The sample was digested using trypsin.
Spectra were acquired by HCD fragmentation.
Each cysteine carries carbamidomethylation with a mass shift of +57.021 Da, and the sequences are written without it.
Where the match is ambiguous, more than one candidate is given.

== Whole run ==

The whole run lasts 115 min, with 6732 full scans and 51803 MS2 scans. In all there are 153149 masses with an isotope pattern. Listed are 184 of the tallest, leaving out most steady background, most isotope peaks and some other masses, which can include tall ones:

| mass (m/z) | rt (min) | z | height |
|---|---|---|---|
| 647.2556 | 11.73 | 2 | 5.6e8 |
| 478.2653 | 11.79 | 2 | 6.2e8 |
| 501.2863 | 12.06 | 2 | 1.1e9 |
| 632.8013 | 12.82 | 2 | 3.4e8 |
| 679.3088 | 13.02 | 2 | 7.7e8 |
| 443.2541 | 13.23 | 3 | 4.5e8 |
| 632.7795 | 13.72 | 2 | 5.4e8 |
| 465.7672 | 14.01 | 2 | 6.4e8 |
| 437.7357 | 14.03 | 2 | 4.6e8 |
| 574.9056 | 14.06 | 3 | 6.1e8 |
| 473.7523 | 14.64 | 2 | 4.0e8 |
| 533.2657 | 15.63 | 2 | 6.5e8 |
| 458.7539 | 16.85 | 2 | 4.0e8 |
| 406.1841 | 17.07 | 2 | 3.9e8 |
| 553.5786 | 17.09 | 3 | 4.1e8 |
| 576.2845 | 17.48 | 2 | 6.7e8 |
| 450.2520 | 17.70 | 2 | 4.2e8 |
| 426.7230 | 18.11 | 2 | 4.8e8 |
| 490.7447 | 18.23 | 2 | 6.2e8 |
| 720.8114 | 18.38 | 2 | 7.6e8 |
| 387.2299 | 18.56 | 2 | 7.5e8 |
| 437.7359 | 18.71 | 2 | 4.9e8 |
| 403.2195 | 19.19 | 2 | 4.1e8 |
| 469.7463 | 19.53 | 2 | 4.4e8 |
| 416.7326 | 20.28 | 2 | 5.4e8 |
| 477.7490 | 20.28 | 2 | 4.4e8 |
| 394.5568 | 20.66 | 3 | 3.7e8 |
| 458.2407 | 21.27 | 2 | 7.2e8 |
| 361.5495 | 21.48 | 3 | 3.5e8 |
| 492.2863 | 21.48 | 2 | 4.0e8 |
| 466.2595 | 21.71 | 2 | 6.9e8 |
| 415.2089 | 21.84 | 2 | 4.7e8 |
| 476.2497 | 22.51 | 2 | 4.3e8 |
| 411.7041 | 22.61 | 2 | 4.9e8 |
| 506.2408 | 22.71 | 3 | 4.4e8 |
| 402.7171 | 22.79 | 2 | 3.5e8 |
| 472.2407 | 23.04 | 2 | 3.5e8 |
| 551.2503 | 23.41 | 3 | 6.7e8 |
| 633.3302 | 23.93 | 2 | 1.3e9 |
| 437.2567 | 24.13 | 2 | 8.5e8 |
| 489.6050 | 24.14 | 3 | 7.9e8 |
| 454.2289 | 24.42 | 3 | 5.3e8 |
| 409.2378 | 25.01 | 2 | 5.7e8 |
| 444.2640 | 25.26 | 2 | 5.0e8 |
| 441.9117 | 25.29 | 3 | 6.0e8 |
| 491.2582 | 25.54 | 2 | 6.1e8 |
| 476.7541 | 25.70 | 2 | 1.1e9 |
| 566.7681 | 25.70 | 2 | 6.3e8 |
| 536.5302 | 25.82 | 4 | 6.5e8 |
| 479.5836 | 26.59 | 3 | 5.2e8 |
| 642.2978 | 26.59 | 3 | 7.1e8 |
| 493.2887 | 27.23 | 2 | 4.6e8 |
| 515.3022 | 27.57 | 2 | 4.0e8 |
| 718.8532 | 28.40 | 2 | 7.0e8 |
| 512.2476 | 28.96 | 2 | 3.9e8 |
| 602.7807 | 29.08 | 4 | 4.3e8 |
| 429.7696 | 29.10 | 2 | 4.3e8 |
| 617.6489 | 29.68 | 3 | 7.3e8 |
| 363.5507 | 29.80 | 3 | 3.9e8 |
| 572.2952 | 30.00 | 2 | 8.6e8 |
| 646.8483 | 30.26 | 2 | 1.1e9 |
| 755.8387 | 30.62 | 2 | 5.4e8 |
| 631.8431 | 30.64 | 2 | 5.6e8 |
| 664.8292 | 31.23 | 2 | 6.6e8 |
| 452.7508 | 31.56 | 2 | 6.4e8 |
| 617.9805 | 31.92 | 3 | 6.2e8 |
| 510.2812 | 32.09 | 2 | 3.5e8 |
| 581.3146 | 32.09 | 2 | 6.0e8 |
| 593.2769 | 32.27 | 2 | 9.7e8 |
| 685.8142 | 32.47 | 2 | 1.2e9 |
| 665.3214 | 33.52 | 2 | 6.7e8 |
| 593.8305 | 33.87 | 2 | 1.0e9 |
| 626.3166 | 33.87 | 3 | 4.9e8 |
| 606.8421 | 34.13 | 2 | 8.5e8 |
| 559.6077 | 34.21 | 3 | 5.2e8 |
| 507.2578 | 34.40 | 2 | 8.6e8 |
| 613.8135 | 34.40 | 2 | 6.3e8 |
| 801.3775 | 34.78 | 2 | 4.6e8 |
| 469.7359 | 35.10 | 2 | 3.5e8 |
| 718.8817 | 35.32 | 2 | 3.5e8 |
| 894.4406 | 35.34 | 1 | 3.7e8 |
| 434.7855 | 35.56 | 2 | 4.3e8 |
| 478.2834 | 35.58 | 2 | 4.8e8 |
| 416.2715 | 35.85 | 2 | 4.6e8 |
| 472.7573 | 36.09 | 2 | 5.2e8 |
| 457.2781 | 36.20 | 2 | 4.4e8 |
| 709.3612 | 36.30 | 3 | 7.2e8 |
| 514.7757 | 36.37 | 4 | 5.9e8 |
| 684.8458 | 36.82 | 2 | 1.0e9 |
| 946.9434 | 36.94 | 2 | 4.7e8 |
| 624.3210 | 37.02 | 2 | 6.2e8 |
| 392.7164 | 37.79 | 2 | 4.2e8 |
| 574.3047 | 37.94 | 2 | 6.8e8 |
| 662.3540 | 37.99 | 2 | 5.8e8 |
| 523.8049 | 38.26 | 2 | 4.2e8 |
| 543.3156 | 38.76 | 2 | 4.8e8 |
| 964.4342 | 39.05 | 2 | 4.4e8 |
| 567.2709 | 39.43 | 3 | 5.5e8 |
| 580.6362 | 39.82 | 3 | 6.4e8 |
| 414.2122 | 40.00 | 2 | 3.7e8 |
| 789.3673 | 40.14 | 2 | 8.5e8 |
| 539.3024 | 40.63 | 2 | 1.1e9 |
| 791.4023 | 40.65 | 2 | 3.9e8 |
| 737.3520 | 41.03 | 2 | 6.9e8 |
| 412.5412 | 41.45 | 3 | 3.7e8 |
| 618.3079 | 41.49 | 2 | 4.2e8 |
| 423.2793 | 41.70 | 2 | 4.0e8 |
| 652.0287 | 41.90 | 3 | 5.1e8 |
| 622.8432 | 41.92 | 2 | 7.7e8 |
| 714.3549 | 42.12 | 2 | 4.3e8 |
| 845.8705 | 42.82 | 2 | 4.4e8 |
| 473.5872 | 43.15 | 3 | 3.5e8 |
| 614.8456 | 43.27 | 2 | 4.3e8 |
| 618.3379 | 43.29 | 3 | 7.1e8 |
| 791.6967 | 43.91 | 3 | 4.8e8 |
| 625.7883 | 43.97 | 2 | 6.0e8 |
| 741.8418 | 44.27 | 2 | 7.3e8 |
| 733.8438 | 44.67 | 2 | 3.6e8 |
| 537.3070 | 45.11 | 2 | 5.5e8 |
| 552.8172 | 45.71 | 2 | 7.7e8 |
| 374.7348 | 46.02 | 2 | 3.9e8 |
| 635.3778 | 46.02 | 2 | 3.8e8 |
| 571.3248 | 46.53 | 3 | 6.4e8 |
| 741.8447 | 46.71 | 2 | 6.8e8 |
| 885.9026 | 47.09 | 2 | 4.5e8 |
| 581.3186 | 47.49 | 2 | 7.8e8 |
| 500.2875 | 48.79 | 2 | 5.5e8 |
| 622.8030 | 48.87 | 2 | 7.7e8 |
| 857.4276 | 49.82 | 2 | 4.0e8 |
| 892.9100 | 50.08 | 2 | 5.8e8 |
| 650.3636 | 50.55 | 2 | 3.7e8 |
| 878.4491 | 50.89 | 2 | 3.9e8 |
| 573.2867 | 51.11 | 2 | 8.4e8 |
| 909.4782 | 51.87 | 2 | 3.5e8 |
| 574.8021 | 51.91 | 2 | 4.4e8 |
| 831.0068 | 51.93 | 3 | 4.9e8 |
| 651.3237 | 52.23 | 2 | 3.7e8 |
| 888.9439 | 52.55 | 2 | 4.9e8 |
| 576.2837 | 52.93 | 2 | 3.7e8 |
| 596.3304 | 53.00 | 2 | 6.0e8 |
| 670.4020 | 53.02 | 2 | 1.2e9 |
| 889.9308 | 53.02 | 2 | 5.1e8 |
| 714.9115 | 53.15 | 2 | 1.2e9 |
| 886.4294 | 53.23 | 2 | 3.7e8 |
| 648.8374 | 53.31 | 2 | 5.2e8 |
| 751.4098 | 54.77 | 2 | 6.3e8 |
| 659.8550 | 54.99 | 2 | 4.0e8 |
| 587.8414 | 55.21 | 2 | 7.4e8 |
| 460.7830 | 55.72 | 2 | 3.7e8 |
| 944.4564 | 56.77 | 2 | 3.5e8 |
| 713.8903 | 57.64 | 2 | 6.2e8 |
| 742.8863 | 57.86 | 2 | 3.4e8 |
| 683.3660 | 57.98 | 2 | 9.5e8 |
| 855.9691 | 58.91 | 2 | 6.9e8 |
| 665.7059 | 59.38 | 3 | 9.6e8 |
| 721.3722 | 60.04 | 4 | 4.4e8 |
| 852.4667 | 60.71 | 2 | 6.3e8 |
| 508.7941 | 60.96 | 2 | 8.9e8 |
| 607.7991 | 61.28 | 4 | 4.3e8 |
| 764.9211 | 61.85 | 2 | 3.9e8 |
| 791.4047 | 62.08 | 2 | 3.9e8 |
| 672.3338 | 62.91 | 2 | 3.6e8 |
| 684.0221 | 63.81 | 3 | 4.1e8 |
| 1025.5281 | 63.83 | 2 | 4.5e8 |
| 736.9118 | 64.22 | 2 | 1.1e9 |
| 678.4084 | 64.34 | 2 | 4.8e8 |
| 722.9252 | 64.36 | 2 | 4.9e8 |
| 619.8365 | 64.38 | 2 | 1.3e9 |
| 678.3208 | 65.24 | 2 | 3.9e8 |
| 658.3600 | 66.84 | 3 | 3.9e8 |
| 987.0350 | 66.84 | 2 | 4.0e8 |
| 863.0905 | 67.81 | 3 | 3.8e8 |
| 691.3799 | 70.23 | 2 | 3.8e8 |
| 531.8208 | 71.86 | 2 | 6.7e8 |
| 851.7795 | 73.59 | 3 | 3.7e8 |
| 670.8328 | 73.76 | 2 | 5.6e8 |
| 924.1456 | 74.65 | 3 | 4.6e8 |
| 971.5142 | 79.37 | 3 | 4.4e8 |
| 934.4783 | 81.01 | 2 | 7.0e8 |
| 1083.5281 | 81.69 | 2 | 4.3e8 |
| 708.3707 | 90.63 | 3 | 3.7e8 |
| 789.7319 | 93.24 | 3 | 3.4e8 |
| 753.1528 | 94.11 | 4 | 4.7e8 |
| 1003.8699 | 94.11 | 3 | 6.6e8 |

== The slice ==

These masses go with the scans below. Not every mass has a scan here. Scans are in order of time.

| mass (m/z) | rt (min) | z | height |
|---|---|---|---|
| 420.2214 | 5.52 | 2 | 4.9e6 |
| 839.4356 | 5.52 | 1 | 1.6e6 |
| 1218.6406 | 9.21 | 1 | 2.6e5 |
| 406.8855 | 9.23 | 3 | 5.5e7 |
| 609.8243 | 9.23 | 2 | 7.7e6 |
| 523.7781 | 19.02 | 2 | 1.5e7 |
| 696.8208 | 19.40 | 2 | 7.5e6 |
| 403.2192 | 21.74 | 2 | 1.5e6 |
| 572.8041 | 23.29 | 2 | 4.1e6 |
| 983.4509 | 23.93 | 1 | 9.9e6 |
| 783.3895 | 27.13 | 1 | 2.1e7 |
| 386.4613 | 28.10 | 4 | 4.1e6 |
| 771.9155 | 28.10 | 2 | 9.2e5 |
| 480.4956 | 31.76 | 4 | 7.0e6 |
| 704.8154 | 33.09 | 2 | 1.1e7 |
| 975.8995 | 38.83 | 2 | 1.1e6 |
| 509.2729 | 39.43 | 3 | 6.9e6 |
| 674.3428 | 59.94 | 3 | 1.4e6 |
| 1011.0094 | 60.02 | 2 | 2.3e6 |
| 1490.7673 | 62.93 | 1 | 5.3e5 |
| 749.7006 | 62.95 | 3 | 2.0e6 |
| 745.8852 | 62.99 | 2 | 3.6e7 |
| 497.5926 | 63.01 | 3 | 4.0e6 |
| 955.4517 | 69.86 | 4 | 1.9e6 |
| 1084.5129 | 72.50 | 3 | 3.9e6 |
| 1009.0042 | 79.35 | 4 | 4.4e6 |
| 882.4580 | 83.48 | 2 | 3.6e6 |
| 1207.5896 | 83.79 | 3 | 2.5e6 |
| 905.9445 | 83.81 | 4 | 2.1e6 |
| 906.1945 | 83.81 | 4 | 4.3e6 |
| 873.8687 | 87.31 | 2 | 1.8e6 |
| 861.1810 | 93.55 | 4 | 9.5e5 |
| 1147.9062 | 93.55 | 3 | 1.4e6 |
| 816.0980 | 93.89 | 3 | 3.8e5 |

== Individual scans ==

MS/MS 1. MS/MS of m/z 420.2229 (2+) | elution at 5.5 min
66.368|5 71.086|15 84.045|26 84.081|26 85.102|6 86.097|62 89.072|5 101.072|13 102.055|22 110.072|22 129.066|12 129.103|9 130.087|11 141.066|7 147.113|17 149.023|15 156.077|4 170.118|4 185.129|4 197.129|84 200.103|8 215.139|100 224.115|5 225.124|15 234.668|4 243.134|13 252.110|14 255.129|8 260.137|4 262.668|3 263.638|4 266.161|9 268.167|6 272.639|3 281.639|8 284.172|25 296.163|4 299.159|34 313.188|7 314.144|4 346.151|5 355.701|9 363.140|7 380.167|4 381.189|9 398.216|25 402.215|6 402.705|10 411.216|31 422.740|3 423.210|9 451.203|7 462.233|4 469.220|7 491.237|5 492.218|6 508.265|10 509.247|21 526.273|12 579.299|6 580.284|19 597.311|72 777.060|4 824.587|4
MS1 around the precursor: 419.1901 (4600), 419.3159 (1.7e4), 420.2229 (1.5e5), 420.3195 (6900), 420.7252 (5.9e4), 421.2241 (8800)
Best candidate: ELAQNHK
Reliability: 99%
Assigned peaks: 147.113 (y1), 284.172 (y2), 398.216 (y3), 526.273 (y4), 263.638 (y4²⁺), 597.311 (y5), 299.159 (y5²⁺), 355.701 (y6²⁺), 243.134 (b2), 129.103 (y1-H2O), 130.087 (y1-NH3), 266.161 (y2-H2O), 381.189 (y3-NH3), 508.265 (y4-H2O), 509.247 (y4-NH3), 255.129 (y4-NH3²⁺), 580.284 (y5-NH3), 225.124 (b2-H2O), 296.163 (b3-H2O), 102.055 (a1), 215.139 (a2), 411.216 (p-H2O²⁺), 185.129 (LA internal), 200.103 (AQ internal), 224.115 (NH-CO internal), 252.110 (NH internal), 313.188 (LAQ internal), 314.144 (AQN internal), 380.167 (QNH internal), 451.203 (AQNH internal), 84.045 (imm(E-H2O)), 84.081 (imm(K-NH3)), 86.097 (imm(L/I)), 101.072 (imm(Q)), 110.072 (imm(H))

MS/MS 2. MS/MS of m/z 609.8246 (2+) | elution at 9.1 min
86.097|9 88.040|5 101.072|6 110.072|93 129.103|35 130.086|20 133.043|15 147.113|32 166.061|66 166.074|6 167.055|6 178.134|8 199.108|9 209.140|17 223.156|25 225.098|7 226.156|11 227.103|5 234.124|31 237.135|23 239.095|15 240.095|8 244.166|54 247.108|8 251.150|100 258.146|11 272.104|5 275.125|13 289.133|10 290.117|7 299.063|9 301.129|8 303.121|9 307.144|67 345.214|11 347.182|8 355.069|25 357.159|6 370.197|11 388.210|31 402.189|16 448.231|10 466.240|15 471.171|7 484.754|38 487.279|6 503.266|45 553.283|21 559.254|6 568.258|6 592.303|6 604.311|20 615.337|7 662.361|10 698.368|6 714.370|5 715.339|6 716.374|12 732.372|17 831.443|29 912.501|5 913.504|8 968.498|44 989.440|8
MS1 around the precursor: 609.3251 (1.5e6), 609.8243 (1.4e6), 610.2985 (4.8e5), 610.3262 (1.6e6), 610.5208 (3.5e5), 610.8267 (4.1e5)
Best candidate: IHHVQTPVCK
Reliability: 99%
Assigned peaks: 147.113 (y1), 307.144 (y2), 503.266 (y4), 604.311 (y5), 732.372 (y6), 831.443 (y7), 968.498 (y8), 484.754 (y8²⁺), 553.283 (y9²⁺), 251.150 (b2), 388.210 (b3), 487.279 (b4), 615.337 (b5), 912.501 (b8), 129.103 (y1-H2O), 130.086 (y1-NH3), 289.133 (y2-H2O), 290.117 (y2-NH3), 715.339 (y6-NH3), 370.197 (b3-H2O), 698.368 (b6-H2O), 223.156 (a2), 199.108 (TP internal), 209.140 (HV-CO internal), 237.135 (HV internal), 275.125 (HH internal), 357.159 (PVC internal), 466.240 (HVQT internal), 86.097 (imm(L/I)), 101.072 (imm(Q)), 110.072 (imm(H)), 133.043 (imm(C(cam)))

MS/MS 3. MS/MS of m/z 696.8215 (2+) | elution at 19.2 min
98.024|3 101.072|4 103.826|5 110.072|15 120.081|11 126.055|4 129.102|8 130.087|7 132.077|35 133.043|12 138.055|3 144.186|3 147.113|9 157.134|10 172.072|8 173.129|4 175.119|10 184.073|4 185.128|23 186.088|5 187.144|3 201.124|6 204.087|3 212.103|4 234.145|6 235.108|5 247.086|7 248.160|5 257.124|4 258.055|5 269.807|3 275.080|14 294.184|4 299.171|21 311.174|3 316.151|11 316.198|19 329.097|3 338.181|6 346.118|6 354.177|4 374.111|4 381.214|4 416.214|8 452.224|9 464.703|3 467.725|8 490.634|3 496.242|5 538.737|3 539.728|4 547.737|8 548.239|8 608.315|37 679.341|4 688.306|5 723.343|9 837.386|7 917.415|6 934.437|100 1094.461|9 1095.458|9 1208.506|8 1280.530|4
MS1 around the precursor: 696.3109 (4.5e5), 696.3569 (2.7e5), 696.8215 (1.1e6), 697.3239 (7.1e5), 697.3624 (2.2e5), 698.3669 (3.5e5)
Best candidate: IANCPNDGVNYR
Reliability: 99%
Assigned peaks: 175.119 (y1), 338.181 (y2), 452.224 (y3), 608.315 (y5), 723.343 (y6), 837.386 (y7), 934.437 (y8), 467.725 (y8²⁺), 1094.461 (y9), 547.737 (y9²⁺), 1208.506 (y10), 185.128 (b2), 299.171 (b3), 917.415 (y8-NH3), 538.737 (y9-H2O²⁺), 157.134 (a2), 688.306 (p-NH3²⁺), 186.088 (AN internal), 212.103 (PN internal), 247.086 (NC-CO internal), 275.080 (NC internal), 346.118 (ANC internal), 133.043 (imm(C(cam))), 548.239 (y9²⁺ M+1), 1095.458 (y9 M+1)

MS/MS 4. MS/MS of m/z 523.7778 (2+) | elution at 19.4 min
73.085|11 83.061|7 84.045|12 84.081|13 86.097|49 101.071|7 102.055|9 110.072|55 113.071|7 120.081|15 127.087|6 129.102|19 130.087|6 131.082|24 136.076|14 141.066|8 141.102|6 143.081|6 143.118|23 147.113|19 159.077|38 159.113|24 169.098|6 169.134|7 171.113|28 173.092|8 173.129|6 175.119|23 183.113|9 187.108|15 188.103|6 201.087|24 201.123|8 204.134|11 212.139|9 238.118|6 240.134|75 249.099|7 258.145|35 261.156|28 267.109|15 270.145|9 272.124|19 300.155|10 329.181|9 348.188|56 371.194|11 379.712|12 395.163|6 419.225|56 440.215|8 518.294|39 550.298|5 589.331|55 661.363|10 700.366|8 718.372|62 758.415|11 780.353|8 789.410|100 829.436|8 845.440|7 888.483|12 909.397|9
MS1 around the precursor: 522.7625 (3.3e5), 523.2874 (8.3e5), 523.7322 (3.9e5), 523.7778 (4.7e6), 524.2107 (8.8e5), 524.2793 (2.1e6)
Best candidate: ASVAEAVASGGK
Reliability: 99%
Assigned peaks: 147.113 (y1), 204.134 (y2), 261.156 (y3), 348.188 (y4), 419.225 (y5), 518.294 (y6), 589.331 (y7), 718.372 (y8), 789.410 (y9), 888.483 (y10), 159.077 (b2), 258.145 (b3), 329.181 (b4), 129.102 (y1-H2O), 130.087 (y1-NH3), 187.108 (y2-NH3), 700.366 (y8-H2O), 141.066 (b2-H2O), 240.134 (b3-H2O), 440.215 (b5-H2O), 131.082 (a2), 143.118 (VA-CO internal), 171.113 (VA internal), 173.092 (AE-CO internal), 201.087 (AE internal), 272.124 (AEA internal), 300.155 (VAE internal), 371.194 (VAEA internal), 84.045 (imm(E-H2O)), 84.081 (imm(K-NH3)), 102.055 (imm(E))

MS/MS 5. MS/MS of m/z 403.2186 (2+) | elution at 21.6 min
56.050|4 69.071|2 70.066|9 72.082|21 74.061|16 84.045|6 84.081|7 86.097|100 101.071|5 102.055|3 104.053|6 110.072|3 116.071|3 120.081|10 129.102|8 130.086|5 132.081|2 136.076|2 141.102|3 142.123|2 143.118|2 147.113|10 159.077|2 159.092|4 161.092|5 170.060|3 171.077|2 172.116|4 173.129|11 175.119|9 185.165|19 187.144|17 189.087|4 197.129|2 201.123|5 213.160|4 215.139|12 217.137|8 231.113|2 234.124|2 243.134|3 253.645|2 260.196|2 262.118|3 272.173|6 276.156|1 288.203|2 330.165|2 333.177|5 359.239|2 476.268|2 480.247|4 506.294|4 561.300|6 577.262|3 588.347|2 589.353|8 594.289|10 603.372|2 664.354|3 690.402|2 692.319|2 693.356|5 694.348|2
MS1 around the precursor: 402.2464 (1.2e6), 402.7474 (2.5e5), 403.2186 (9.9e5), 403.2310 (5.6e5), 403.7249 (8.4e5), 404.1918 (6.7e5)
Best candidate: TDLSEIK
Reliability: 35%
Also possible: SELDTLK (confidence 15%)
Assigned peaks (top candidate): 147.113 (y1), 260.196 (y2), 476.268 (y4), 589.353 (y5), 330.165 (b3), 129.102 (y1-H2O), 130.086 (y1-NH3), 74.061 (a1), 189.087 (a2), 84.045 (imm(E-H2O)), 84.081 (imm(K-NH3)), 86.097 (imm(L/I)), 102.055 (imm(E))

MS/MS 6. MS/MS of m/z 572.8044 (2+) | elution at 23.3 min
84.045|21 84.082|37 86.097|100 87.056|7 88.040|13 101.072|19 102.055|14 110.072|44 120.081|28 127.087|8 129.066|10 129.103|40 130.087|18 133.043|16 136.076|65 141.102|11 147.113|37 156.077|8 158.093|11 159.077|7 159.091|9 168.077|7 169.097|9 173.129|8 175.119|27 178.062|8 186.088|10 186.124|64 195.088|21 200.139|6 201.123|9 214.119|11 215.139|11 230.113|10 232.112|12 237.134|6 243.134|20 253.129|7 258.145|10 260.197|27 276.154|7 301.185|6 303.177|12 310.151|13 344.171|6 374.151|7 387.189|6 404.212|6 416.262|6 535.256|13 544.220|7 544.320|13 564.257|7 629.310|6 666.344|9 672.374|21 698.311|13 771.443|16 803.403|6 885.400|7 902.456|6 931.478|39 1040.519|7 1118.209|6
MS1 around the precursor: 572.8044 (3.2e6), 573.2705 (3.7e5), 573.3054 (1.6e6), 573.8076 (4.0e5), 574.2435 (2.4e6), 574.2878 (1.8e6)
Best candidate: NVCVQQLGAR
Reliability: 90%
Assigned peaks: 175.119 (y1), 303.177 (y3), 416.262 (y4), 544.320 (y5), 672.374 (y6), 771.443 (y7), 931.478 (y8), 214.119 (b2), 374.151 (b3), 158.093 (y1-NH3), 87.056 (a1), 186.124 (a2), 84.045 (imm(Q-NH3)), 86.097 (imm(L/I)), 101.072 (imm(Q)), 133.043 (imm(C(cam)))

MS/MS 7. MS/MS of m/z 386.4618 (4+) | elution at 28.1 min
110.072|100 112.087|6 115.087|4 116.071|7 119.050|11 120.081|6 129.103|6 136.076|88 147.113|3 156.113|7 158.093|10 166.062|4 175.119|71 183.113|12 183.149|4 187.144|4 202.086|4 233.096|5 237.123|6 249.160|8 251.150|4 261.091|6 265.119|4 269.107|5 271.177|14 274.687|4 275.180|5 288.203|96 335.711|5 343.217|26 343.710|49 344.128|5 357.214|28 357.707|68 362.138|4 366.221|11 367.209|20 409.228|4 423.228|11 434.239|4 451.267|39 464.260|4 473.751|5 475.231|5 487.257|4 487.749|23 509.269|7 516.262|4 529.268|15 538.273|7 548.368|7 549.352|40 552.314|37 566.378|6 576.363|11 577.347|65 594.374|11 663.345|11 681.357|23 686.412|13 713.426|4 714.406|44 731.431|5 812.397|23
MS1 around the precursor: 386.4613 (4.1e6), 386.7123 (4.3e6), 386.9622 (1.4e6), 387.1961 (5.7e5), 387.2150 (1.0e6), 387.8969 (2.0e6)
Best candidate: QVRPIHMETYIR
Reliability: 99%
Assigned peaks: 175.119 (y1), 288.203 (y2), 451.267 (y3), 552.314 (y4), 681.357 (y5), 812.397 (y6), 475.231 (y7²⁺), 594.374 (b5), 731.431 (b6), 366.221 (b6²⁺), 158.093 (y1-NH3), 271.177 (y2-NH3), 434.239 (y3-NH3), 663.345 (y5-H2O), 367.209 (b3-NH3), 464.260 (b4-NH3), 576.363 (b5-H2O), 577.347 (b5-NH3), 713.426 (b6-H2O), 714.406 (b6-NH3), 357.214 (b6-H2O²⁺), 357.707 (b6-NH3²⁺), 423.228 (b7-NH3²⁺), 487.257 (b8-H2O²⁺), 487.749 (b8-NH3²⁺), 538.273 (b9-NH3²⁺), 566.378 (a5), 233.096 (ME-CO internal), 237.123 (TY-CO internal), 251.150 (IH internal), 261.091 (ME internal), 265.119 (TY internal), 269.107 (HM internal), 344.128 (MET-H2O internal), 362.138 (MET internal), 110.072 (imm(H)), 112.087 (imm(R-NH3)), 136.076 (imm(Y))

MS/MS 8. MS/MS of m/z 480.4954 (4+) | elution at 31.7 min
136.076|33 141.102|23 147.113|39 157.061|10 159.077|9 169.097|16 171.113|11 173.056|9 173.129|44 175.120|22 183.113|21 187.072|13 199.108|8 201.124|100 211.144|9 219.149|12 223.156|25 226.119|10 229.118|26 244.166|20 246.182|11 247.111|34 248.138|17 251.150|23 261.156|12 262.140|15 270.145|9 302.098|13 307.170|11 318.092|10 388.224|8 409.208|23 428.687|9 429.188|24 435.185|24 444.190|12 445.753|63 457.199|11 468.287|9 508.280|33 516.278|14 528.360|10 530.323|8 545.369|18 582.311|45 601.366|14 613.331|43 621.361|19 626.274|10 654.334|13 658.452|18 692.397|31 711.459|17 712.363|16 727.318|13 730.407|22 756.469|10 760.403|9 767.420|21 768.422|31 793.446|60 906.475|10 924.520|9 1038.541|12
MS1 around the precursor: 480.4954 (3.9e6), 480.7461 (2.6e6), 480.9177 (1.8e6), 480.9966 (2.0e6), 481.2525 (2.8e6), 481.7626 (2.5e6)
Best candidate: unassigned

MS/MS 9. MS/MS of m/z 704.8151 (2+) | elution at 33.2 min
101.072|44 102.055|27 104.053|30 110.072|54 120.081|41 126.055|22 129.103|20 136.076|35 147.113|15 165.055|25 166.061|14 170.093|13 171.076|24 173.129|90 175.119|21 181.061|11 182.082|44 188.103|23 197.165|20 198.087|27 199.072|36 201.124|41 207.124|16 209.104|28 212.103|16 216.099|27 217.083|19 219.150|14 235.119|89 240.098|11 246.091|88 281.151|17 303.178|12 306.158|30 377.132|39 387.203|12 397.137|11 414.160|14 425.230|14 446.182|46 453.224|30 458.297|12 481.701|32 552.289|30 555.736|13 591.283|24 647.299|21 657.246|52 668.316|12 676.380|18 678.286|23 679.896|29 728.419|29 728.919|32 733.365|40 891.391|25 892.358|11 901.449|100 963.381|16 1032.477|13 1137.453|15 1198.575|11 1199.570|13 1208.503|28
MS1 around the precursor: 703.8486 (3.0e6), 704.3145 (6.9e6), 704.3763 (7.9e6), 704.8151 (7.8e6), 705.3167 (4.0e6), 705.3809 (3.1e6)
Best candidate: TVADMNVMDEQR
Reliability: 99%
Assigned peaks: 175.119 (y1), 303.178 (y2), 678.286 (y5), 891.391 (y7), 1208.503 (y10), 201.124 (b2), 173.129 (a2), 101.072 (imm(Q)), 102.055 (imm(E)), 104.053 (imm(M))

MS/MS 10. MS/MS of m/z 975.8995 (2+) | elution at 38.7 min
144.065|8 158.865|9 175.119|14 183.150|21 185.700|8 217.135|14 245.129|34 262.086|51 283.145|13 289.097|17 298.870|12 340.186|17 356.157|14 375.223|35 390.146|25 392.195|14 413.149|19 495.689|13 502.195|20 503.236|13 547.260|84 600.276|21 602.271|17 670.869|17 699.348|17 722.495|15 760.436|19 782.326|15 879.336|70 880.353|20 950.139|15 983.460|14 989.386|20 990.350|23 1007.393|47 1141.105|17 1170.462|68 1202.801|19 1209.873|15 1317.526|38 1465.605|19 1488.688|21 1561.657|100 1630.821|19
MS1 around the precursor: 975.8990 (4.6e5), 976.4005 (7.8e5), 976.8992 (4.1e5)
Best candidate: TCQPFFYQGCDGNSNR
Reliability: 99%
Assigned peaks: 175.119 (y1), 547.260 (y5), 879.336 (y8), 1007.393 (y9), 1170.462 (y10), 1317.526 (y11), 1561.657 (y13), 262.086 (b2), 390.146 (b3), 989.386 (y9-H2O), 495.689 (y9-NH3²⁺), 217.135 (PF-CO internal), 245.129 (PF internal), 289.097 (CQ internal), 392.195 (PFF internal)

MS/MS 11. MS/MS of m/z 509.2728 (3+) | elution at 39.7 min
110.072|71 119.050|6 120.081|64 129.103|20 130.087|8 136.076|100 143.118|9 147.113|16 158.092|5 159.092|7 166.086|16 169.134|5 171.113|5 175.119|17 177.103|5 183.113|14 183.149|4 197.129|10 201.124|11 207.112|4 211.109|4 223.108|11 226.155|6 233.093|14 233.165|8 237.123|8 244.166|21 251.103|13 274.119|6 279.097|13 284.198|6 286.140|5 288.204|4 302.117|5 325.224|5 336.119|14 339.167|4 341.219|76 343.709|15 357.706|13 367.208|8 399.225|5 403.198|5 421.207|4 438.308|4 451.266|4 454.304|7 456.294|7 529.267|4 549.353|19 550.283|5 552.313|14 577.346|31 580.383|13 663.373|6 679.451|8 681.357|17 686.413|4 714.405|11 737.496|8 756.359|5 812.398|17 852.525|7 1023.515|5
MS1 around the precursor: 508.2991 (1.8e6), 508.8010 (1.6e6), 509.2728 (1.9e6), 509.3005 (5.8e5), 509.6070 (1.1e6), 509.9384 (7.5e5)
Relative to scan 7, the neutral mass is about 17.02 Da lighter. The peaks in common include that scan's y1, y2, y3, y4, y5 and y6. Shifted by that mass, divided by the ion's charge: that scan's b5 to 577.346, b6 to 714.405, b6²⁺ to 357.706.
Best candidate: (-17.03)-QVRPIHMETYIR
Reliability: 99%
Assigned peaks: 175.119 (y1), 288.204 (y2), 451.266 (y3), 552.313 (y4), 681.357 (y5), 812.398 (y6), 211.109 (b2), 367.208 (b3), 577.346 (b5), 714.405 (b6), 357.706 (b6²⁺), 158.092 (y1-NH3), 529.267 (b9-H2O²⁺), 183.113 (a2), 549.353 (a5), 686.413 (a6), 110.072 (imm(H)), 136.076 (imm(Y))

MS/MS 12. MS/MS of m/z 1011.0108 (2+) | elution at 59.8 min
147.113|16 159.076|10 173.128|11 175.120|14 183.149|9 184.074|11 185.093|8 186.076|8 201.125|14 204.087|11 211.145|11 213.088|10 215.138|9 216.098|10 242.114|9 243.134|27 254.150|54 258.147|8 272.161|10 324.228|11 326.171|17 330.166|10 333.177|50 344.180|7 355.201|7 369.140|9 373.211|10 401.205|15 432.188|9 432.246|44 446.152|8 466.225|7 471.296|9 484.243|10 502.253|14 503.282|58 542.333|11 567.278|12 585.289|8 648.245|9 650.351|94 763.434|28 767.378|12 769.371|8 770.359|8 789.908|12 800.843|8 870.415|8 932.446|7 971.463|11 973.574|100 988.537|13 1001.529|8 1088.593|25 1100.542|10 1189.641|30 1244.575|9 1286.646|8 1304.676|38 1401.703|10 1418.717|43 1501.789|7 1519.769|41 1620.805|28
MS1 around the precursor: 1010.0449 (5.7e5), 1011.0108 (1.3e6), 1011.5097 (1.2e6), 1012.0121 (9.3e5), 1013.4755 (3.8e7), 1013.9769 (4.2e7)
Best candidate: ASLETTNDTDPLIFAVGEK
Reliability: 99%
Assigned peaks: 147.113 (y1), 333.177 (y3), 432.246 (y4), 503.282 (y5), 650.351 (y6), 763.434 (y7), 973.574 (y9), 1088.593 (y10), 1189.641 (y11), 1304.676 (y12), 1418.717 (y13), 1519.769 (y14), 1620.805 (y15), 159.076 (b2), 272.161 (b3), 401.205 (b4), 502.253 (b5), 258.147 (y2-H2O), 1401.703 (y13-NH3), 254.150 (b3-H2O), 484.243 (b5-H2O), 585.289 (b6-H2O), 373.211 (a4), 173.128 (SL-CO internal), 183.149 (PL-CO internal), 185.093 (DP-CO internal), 201.125 (SL internal), 211.145 (PL internal), 213.088 (DP internal), 215.138 (LE-CO internal), 216.098 (TN internal), 243.134 (LE internal), 324.228 (PLI internal), 326.171 (DPL internal), 330.166 (SLE internal), 344.180 (LET internal), 446.152 (NDTD internal), 471.296 (PLIF internal), 542.333 (PLIFA internal)

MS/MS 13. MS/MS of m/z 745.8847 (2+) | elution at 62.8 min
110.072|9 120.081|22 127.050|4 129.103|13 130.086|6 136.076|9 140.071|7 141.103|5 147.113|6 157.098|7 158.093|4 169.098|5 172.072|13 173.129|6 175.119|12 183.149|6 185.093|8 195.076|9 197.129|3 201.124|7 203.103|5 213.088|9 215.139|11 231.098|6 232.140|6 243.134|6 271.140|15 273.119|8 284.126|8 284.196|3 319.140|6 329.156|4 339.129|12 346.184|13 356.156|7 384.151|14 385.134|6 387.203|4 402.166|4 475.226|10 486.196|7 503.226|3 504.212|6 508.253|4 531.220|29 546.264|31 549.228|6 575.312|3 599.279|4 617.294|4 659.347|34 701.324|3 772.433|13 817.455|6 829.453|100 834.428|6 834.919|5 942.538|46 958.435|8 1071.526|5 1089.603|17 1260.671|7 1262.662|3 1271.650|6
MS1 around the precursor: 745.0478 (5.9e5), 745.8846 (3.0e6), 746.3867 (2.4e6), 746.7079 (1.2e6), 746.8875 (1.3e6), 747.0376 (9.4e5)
Best candidate: ETGNFLGLLAENGR
Reliability: 99%
Assigned peaks: 175.119 (y1), 232.140 (y2), 346.184 (y3), 475.226 (y4), 546.264 (y5), 659.347 (y6), 772.433 (y7), 829.453 (y8), 942.538 (y9), 1089.603 (y10), 1260.671 (y12), 231.098 (b2), 402.166 (b4), 549.228 (b5), 158.093 (y1-NH3), 329.156 (y3-NH3), 213.088 (b2-H2O), 384.151 (b4-H2O), 385.134 (b4-NH3), 531.220 (b5-H2O), 701.324 (b7-H2O), 203.103 (a2), 172.072 (GN internal), 273.119 (TGN internal), 284.196 (LGL internal), 319.140 (GNF internal), 120.081 (imm(F))
Probable co-eluting peptide: GVNMPAPADISLIHMDAIESR, 3+, precursor 746.38. Ions: 157.098 (b2), 271.140 (b3), 575.312 (y5), 1071.526 (y9), 1271.650 (y11)

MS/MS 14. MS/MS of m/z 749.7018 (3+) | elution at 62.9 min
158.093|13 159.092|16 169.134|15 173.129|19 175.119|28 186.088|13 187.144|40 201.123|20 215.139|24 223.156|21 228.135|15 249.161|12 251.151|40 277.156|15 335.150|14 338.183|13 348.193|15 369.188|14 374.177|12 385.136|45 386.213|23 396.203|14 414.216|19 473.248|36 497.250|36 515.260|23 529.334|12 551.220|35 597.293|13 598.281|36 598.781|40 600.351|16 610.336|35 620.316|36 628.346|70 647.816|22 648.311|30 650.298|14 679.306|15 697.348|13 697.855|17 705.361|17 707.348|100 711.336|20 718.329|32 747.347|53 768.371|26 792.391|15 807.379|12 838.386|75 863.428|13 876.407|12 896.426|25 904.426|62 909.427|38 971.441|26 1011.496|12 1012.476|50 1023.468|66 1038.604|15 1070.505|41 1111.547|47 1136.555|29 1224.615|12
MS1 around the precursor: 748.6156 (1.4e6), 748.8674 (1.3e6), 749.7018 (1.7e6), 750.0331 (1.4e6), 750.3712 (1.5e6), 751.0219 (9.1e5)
Best candidate: HLYTLPGN(+0.98)DVINAMSFSPNR
Reliability: 90%
Assigned peaks: 175.119 (y1), 386.213 (y3), 473.248 (y4), 620.316 (y5), 707.348 (y6), 838.386 (y7), 909.427 (y8), 1023.468 (y9), 1136.555 (y10), 251.151 (b2), 414.216 (b3), 515.260 (b4), 628.346 (b5), 1012.476 (b9), 1111.547 (b10), 705.361 (b13²⁺), 158.093 (y1-NH3), 369.188 (y3-NH3), 396.203 (b3-H2O), 497.250 (b4-H2O), 610.336 (b5-H2O), 223.156 (a2), 600.351 (a5), 186.088 (NA internal), 187.144 (TL-CO internal), 215.139 (TL internal), 228.135 (IN internal), 249.161 (LY-CO internal), 277.156 (LY internal), 385.136 (PGN(+0.98)D internal), 597.293 (PGN(+0.98)DVI internal)

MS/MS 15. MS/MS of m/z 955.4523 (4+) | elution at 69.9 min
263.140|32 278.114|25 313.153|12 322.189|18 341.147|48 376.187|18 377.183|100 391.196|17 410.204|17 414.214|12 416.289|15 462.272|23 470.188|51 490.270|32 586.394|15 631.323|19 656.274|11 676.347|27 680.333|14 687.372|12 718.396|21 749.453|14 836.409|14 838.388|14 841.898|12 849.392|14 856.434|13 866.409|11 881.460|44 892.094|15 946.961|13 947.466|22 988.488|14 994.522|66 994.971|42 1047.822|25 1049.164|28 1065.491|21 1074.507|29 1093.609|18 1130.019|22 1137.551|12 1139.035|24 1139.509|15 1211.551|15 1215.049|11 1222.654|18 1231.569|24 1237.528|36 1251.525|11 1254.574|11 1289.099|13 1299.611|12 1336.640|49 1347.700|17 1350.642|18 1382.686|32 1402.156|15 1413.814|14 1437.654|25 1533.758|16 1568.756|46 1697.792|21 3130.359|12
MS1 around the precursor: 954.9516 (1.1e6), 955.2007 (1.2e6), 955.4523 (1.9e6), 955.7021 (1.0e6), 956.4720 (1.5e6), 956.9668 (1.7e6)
Best candidate: VYNLWPDQEPLWQCPGYHADSGESHTYGILGVK picked at isotope +2
Reliability: 90%
Assigned peaks: 416.289 (y4), 586.394 (y6), 749.453 (y7), 1347.700 (y13), 1533.758 (y15), 1074.507 (y20²⁺), 1231.569 (y22²⁺), 1336.640 (y24²⁺), 1047.822 (y28³⁺), 263.140 (b2), 377.183 (b3), 490.270 (b4), 676.347 (b5), 1065.491 (y20-H2O²⁺), 1130.019 (y21-NH3²⁺), 462.272 (a4), 341.147 (PDQ internal), 391.196 (YNL internal), 414.214 (NLW internal), 470.188 (PDQE internal), 680.333 (PDQEPL internal)

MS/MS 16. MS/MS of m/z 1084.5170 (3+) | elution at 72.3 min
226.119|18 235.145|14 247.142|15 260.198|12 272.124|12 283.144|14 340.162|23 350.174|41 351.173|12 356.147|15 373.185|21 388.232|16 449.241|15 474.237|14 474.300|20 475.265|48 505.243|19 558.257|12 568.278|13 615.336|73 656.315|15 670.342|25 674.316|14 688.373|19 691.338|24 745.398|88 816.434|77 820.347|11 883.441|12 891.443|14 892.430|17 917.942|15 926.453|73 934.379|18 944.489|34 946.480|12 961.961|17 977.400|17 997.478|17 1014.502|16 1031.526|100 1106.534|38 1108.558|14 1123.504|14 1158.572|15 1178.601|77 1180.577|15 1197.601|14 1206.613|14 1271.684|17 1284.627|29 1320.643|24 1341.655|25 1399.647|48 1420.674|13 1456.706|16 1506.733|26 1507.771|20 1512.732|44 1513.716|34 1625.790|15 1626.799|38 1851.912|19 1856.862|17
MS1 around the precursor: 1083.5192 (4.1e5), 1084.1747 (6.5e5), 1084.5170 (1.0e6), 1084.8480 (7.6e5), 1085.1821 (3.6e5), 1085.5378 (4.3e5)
Best candidate: VGDAIDVVNNDQEYNVSVDVSQFEPEELK
Reliability: 90%
Assigned peaks: 260.198 (y2), 615.336 (y5), 891.443 (y7), 1106.534 (y9), 1320.643 (y11), 1506.733 (y13), 272.124 (b3), 670.342 (b7), 883.441 (b9)

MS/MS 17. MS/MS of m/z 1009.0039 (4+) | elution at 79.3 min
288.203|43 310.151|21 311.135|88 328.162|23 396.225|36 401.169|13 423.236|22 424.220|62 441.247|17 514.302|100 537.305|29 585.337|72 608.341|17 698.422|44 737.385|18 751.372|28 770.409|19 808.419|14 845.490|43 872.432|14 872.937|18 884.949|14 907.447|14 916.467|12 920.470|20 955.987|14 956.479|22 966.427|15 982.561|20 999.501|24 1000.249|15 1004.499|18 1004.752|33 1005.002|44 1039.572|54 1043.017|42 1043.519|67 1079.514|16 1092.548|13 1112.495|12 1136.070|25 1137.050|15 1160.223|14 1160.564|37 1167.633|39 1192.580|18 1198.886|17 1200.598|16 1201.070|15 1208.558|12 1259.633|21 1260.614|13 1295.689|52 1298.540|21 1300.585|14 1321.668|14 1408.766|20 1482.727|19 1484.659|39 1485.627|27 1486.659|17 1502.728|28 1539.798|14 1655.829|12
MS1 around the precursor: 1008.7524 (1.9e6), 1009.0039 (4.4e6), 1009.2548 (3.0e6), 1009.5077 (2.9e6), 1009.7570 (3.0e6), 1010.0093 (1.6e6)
Best candidate: QQALIAEIANHDSQIESVSSAANDMIQQGHFLAPEIR picked at isotope +1
Reliability: 65%
Also possible: QQALIAEIAN(+0.98)HDSQIESVSSAANDMIQQGHFLAPEIR (confidence 15%); QQALIAEIANHDSQ(+0.98)IESVSSAANDMIQQGHFLAPEIR (confidence 5%)
Assigned peaks (top candidate): 288.203 (y2), 514.302 (y4), 585.337 (y5), 698.422 (y6), 845.490 (y7), 982.561 (y8), 1039.572 (y9), 1167.633 (y10), 1295.689 (y11), 1408.766 (y12), 1539.798 (y13), 770.409 (y13²⁺), 884.949 (y15²⁺), 920.470 (y16²⁺), 955.987 (y17²⁺), 999.501 (y18²⁺), 1043.017 (y19²⁺), 1092.548 (y20²⁺), 1136.070 (y21²⁺), 1200.598 (y22²⁺), 1160.223 (y32³⁺), 328.162 (b3), 441.247 (b4), 310.151 (b3-H2O), 311.135 (b3-NH3), 423.236 (b4-H2O), 424.220 (b4-NH3), 537.305 (b5-NH3), 608.341 (b6-NH3), 737.385 (b7-NH3), 1502.728 (b14-NH3), 751.372 (b14-H2O²⁺), 808.419 (b15-NH3²⁺), 872.432 (b16-H2O²⁺), 872.937 (b16-NH3²⁺), 1004.499 (p-NH3⁴⁺), 1004.752 (p-NH3⁴⁺ M+1), 1005.002 (p-NH3⁴⁺ M+2), 1043.519 (y19²⁺ M+1), 1160.564 (y32³⁺ M+1)

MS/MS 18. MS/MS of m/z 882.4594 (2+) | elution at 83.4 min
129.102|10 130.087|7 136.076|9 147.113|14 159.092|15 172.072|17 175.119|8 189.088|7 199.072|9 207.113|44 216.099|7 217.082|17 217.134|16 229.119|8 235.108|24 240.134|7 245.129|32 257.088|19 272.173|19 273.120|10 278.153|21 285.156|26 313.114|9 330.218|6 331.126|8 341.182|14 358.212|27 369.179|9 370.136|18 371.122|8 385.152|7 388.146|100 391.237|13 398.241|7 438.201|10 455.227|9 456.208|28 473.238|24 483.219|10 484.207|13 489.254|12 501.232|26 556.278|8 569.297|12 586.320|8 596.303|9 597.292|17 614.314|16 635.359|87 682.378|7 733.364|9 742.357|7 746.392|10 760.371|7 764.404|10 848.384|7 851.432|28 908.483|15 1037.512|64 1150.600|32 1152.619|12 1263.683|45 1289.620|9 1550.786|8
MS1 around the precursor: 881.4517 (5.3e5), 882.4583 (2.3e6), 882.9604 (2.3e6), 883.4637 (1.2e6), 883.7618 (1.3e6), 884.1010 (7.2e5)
Best candidate: DTNGILIWSEPFIMK
Reliability: 99%
Assigned peaks: 147.113 (y1), 278.153 (y2), 391.237 (y3), 635.359 (y5), 764.404 (y6), 851.432 (y7), 1037.512 (y8), 1150.600 (y9), 1263.683 (y10), 217.082 (b2), 331.126 (b3), 388.146 (b4), 501.232 (b5), 614.314 (b6), 129.102 (y1-H2O), 130.087 (y1-NH3), 746.392 (y6-H2O), 199.072 (b2-H2O), 313.114 (b3-H2O), 370.136 (b4-H2O), 371.122 (b4-NH3), 483.219 (b5-H2O), 484.207 (b5-NH3), 596.303 (b6-H2O), 597.292 (b6-NH3), 189.088 (a2), 473.238 (a5), 586.320 (a6), 172.072 (NG internal), 216.099 (TN internal), 217.134 (PF-CO internal), 245.129 (PF internal), 273.120 (TNG internal), 285.156 (NGI internal), 358.212 (PFI internal), 398.241 (NGIL internal), 489.254 (PFIM internal), 159.092 (imm(W))

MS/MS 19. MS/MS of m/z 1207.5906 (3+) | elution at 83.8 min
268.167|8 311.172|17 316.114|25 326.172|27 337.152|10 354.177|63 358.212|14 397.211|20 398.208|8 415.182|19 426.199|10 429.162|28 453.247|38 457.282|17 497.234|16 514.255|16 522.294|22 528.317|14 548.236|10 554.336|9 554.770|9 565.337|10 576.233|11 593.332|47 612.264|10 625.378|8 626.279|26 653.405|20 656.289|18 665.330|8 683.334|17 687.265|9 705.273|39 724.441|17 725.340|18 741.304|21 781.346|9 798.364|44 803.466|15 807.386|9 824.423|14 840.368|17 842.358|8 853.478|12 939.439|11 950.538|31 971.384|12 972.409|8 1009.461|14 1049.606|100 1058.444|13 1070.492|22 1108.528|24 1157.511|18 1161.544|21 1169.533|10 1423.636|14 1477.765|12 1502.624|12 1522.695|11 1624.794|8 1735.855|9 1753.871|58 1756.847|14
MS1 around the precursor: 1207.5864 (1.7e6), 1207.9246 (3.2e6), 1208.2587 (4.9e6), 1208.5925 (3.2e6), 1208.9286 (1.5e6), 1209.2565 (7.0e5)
Best candidate: APVEPVPLFVPTDDFEPQQVTEDPNVGEEVVVE
Reliability: 90%
Assigned peaks: 268.167 (b3), 397.211 (b4), 593.332 (b6), 803.466 (b8), 950.538 (b9), 1049.606 (b10), 1477.765 (b14), 1753.871 (b16), 1735.855 (b16-H2O), 565.337 (a6), 311.172 (PNV internal), 316.114 (GEE internal), 326.172 (PVE internal), 354.177 (PQQ internal), 358.212 (PLF internal), 415.182 (VGEE internal), 426.199 (DPNV internal), 429.162 (PTDD internal), 453.247 (PQQV internal), 457.282 (VPLF internal), 497.234 (PNVGE internal), 522.294 (PVEPV internal), 554.336 (PVPLF internal), 576.233 (PTDDF internal), 626.279 (PNVGEE internal), 653.405 (PVPLFV internal), 683.334 (PQQVTE internal), 705.273 (PTDDFE internal)

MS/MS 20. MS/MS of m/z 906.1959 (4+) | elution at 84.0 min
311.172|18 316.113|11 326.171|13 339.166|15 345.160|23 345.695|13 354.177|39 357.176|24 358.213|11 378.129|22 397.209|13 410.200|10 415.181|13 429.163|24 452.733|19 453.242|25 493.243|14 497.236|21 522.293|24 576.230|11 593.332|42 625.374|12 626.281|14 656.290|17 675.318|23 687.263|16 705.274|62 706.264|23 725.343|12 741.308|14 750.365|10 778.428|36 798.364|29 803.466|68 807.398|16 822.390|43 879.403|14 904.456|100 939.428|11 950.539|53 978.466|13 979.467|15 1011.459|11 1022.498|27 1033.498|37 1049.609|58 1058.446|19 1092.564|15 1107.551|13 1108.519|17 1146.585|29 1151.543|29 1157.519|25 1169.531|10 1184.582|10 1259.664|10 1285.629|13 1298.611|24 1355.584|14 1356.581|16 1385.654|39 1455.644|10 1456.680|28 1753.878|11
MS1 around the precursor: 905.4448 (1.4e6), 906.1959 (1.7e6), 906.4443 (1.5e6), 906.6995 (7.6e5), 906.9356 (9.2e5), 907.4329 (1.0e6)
Best candidate: APVEPVPLFVPTDDFEPQQVTEDPNVGEEVVVE picked at isotope +1
Reliability: 50%
Also possible: APVEPVPLFVPTDDFEPQQVTEDPN(+0.98)VGEEVVVE (confidence 5%)
Assigned peaks (top candidate): 397.209 (b4), 593.332 (b6), 803.466 (b8), 950.539 (b9), 1049.609 (b10), 1753.878 (b16)

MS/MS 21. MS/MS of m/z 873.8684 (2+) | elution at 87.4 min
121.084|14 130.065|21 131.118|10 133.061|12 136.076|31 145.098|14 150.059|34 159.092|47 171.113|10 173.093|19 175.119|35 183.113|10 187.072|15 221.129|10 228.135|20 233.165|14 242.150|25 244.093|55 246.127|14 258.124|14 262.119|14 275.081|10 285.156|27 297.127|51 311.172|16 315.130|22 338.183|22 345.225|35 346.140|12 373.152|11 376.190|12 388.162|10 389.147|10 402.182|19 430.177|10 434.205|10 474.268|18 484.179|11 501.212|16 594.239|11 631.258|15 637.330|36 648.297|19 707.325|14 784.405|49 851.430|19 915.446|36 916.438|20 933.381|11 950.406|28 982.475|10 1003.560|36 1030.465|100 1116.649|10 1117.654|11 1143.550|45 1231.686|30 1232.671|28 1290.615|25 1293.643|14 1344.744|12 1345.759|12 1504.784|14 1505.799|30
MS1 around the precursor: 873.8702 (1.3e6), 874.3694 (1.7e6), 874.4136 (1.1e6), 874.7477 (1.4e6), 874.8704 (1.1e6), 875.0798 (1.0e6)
Best candidate: TAFNCLNEWADQFM
Reliability: 99%
Assigned peaks: 150.059 (y1), 297.127 (y2), 173.093 (b2), 434.205 (b4), 594.239 (b5), 707.325 (b6), 950.406 (b8), 933.381 (b8-NH3), 145.098 (a2), 159.092 (imm(W))
Probable co-eluting peptide: LNGLNGSNETETTFIDMFYEGLR, 3+, precursor 874.41. Ions: 175.119 (y1), 228.135 (b2), 285.156 (b3), 345.225 (y3), 474.268 (y4), 637.330 (y5), 784.405 (y6), 915.446 (y7), 1030.465 (y8), 1143.550 (y9), 1290.615 (y10)

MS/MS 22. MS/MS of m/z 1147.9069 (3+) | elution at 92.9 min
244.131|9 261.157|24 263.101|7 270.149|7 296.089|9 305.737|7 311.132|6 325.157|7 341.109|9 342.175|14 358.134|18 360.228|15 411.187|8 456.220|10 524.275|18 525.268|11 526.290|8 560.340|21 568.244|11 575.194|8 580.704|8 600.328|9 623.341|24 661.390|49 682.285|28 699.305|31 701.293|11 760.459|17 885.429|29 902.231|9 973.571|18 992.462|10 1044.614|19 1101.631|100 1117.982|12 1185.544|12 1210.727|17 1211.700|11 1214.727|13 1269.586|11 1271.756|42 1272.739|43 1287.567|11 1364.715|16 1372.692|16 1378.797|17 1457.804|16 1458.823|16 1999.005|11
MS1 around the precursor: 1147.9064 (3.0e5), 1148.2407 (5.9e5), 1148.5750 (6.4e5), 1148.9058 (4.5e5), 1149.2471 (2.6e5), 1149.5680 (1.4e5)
Best candidate: DQGGINNPPESLVFDGENTWGIGANVVTSLVNK
Reliability: 90%
Assigned peaks: 261.157 (y2), 360.228 (y3), 560.340 (y5), 661.390 (y6), 760.459 (y7), 973.571 (y9), 1044.614 (y10), 1101.631 (y11), 1214.727 (y12), 1271.756 (y13), 1457.804 (y14), 358.134 (b4), 699.305 (b7), 244.131 (y2-NH3), 341.109 (b4-NH3), 568.244 (b6-NH3), 682.285 (b7-NH3), 411.187 (PPES internal), 524.275 (PPESL internal), 526.290 (PESLV internal), 623.341 (PPESLV internal)

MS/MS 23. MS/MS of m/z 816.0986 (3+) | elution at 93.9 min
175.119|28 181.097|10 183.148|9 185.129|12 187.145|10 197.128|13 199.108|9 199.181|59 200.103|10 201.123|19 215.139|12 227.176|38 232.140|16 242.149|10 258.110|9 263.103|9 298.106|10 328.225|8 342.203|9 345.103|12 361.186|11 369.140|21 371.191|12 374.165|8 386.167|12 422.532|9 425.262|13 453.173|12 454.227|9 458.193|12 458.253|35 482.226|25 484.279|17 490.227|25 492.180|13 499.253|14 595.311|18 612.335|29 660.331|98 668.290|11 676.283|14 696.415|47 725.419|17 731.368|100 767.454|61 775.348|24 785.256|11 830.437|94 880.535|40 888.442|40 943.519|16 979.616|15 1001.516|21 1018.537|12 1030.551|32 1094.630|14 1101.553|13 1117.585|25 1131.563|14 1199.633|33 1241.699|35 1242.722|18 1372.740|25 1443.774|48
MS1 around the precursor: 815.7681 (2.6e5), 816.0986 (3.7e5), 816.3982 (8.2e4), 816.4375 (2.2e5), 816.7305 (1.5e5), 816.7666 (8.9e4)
Best candidate: QAADIILLDDNFSSIVAGIEEGR
Reliability: 90%
Assigned peaks: 175.119 (y1), 232.140 (y2), 361.186 (y3), 181.097 (y3²⁺), 490.227 (y4), 660.331 (y6), 731.368 (y7), 830.437 (y8), 943.519 (y9), 1030.551 (y10), 1117.585 (y11), 200.103 (b2), 386.167 (b4), 499.253 (b5), 612.335 (b6), 725.419 (b7), 369.140 (b4-NH3), 482.226 (b5-NH3), 595.311 (b6-NH3), 199.181 (II-CO internal), 201.123 (SI internal), 227.176 (II internal), 242.149 (AGI internal), 258.110 (AAD internal), 342.203 (DII internal), 345.103 (DDN internal), 371.191 (AADI internal)

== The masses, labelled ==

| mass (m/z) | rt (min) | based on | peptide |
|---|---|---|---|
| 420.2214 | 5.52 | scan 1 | ELAQNHK |
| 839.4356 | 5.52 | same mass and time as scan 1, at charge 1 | ELAQNHK |
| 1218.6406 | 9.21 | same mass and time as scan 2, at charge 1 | IHHVQTPVCK |
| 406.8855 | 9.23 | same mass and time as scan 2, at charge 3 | IHHVQTPVCK |
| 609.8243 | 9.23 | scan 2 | IHHVQTPVCK |
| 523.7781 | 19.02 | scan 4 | ASVAEAVASGGK |
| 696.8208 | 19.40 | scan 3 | IANCPNDGVNYR |
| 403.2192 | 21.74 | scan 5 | TDLSEIK (only a guess) |
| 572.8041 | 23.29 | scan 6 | NVCVQQLGAR |
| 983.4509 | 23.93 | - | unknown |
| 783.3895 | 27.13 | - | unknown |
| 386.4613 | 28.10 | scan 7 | QVRPIHMETYIR |
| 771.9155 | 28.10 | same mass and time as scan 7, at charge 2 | QVRPIHMETYIR |
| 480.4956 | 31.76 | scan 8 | unknown |
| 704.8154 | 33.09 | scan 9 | TVADMNVMDEQR |
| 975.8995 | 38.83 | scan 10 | TCQPFFYQGCDGNSNR |
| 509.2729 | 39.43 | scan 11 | (-17.03)-QVRPIHMETYIR |
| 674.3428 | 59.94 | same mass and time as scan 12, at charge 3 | ASLETTNDTDPLIFAVGEK |
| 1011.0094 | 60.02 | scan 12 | ASLETTNDTDPLIFAVGEK |
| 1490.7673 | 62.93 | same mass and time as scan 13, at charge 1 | ETGNFLGLLAENGR |
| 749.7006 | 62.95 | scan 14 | HLYTLPGN(+0.98)DVINAMSFSPNR |
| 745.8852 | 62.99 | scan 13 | ETGNFLGLLAENGR |
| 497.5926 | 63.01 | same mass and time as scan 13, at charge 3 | ETGNFLGLLAENGR |
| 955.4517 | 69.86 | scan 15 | VYNLWPDQEPLWQCPGYHADSGESHTYGILGVK picked at isotope +2 |
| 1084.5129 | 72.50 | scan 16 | VGDAIDVVNNDQEYNVSVDVSQFEPEELK |
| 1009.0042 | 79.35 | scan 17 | QQALIAEIANHDSQIESVSSAANDMIQQGHFLAPEIR picked at isotope +1 (modification uncertain) |
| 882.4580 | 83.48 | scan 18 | DTNGILIWSEPFIMK |
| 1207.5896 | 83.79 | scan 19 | APVEPVPLFVPTDDFEPQQVTEDPNVGEEVVVE |
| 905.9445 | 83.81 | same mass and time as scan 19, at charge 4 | APVEPVPLFVPTDDFEPQQVTEDPNVGEEVVVE |
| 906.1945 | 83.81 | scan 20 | APVEPVPLFVPTDDFEPQQVTEDPNVGEEVVVE picked at isotope +1 (uncertain) |
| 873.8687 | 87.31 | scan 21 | TAFNCLNEWADQFM |
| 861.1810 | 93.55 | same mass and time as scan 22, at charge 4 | DQGGINNPPESLVFDGENTWGIGANVVTSLVNK |
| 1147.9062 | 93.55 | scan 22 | DQGGINNPPESLVFDGENTWGIGANVVTSLVNK |
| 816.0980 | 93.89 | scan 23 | QAADIILLDDNFSSIVAGIEEGR |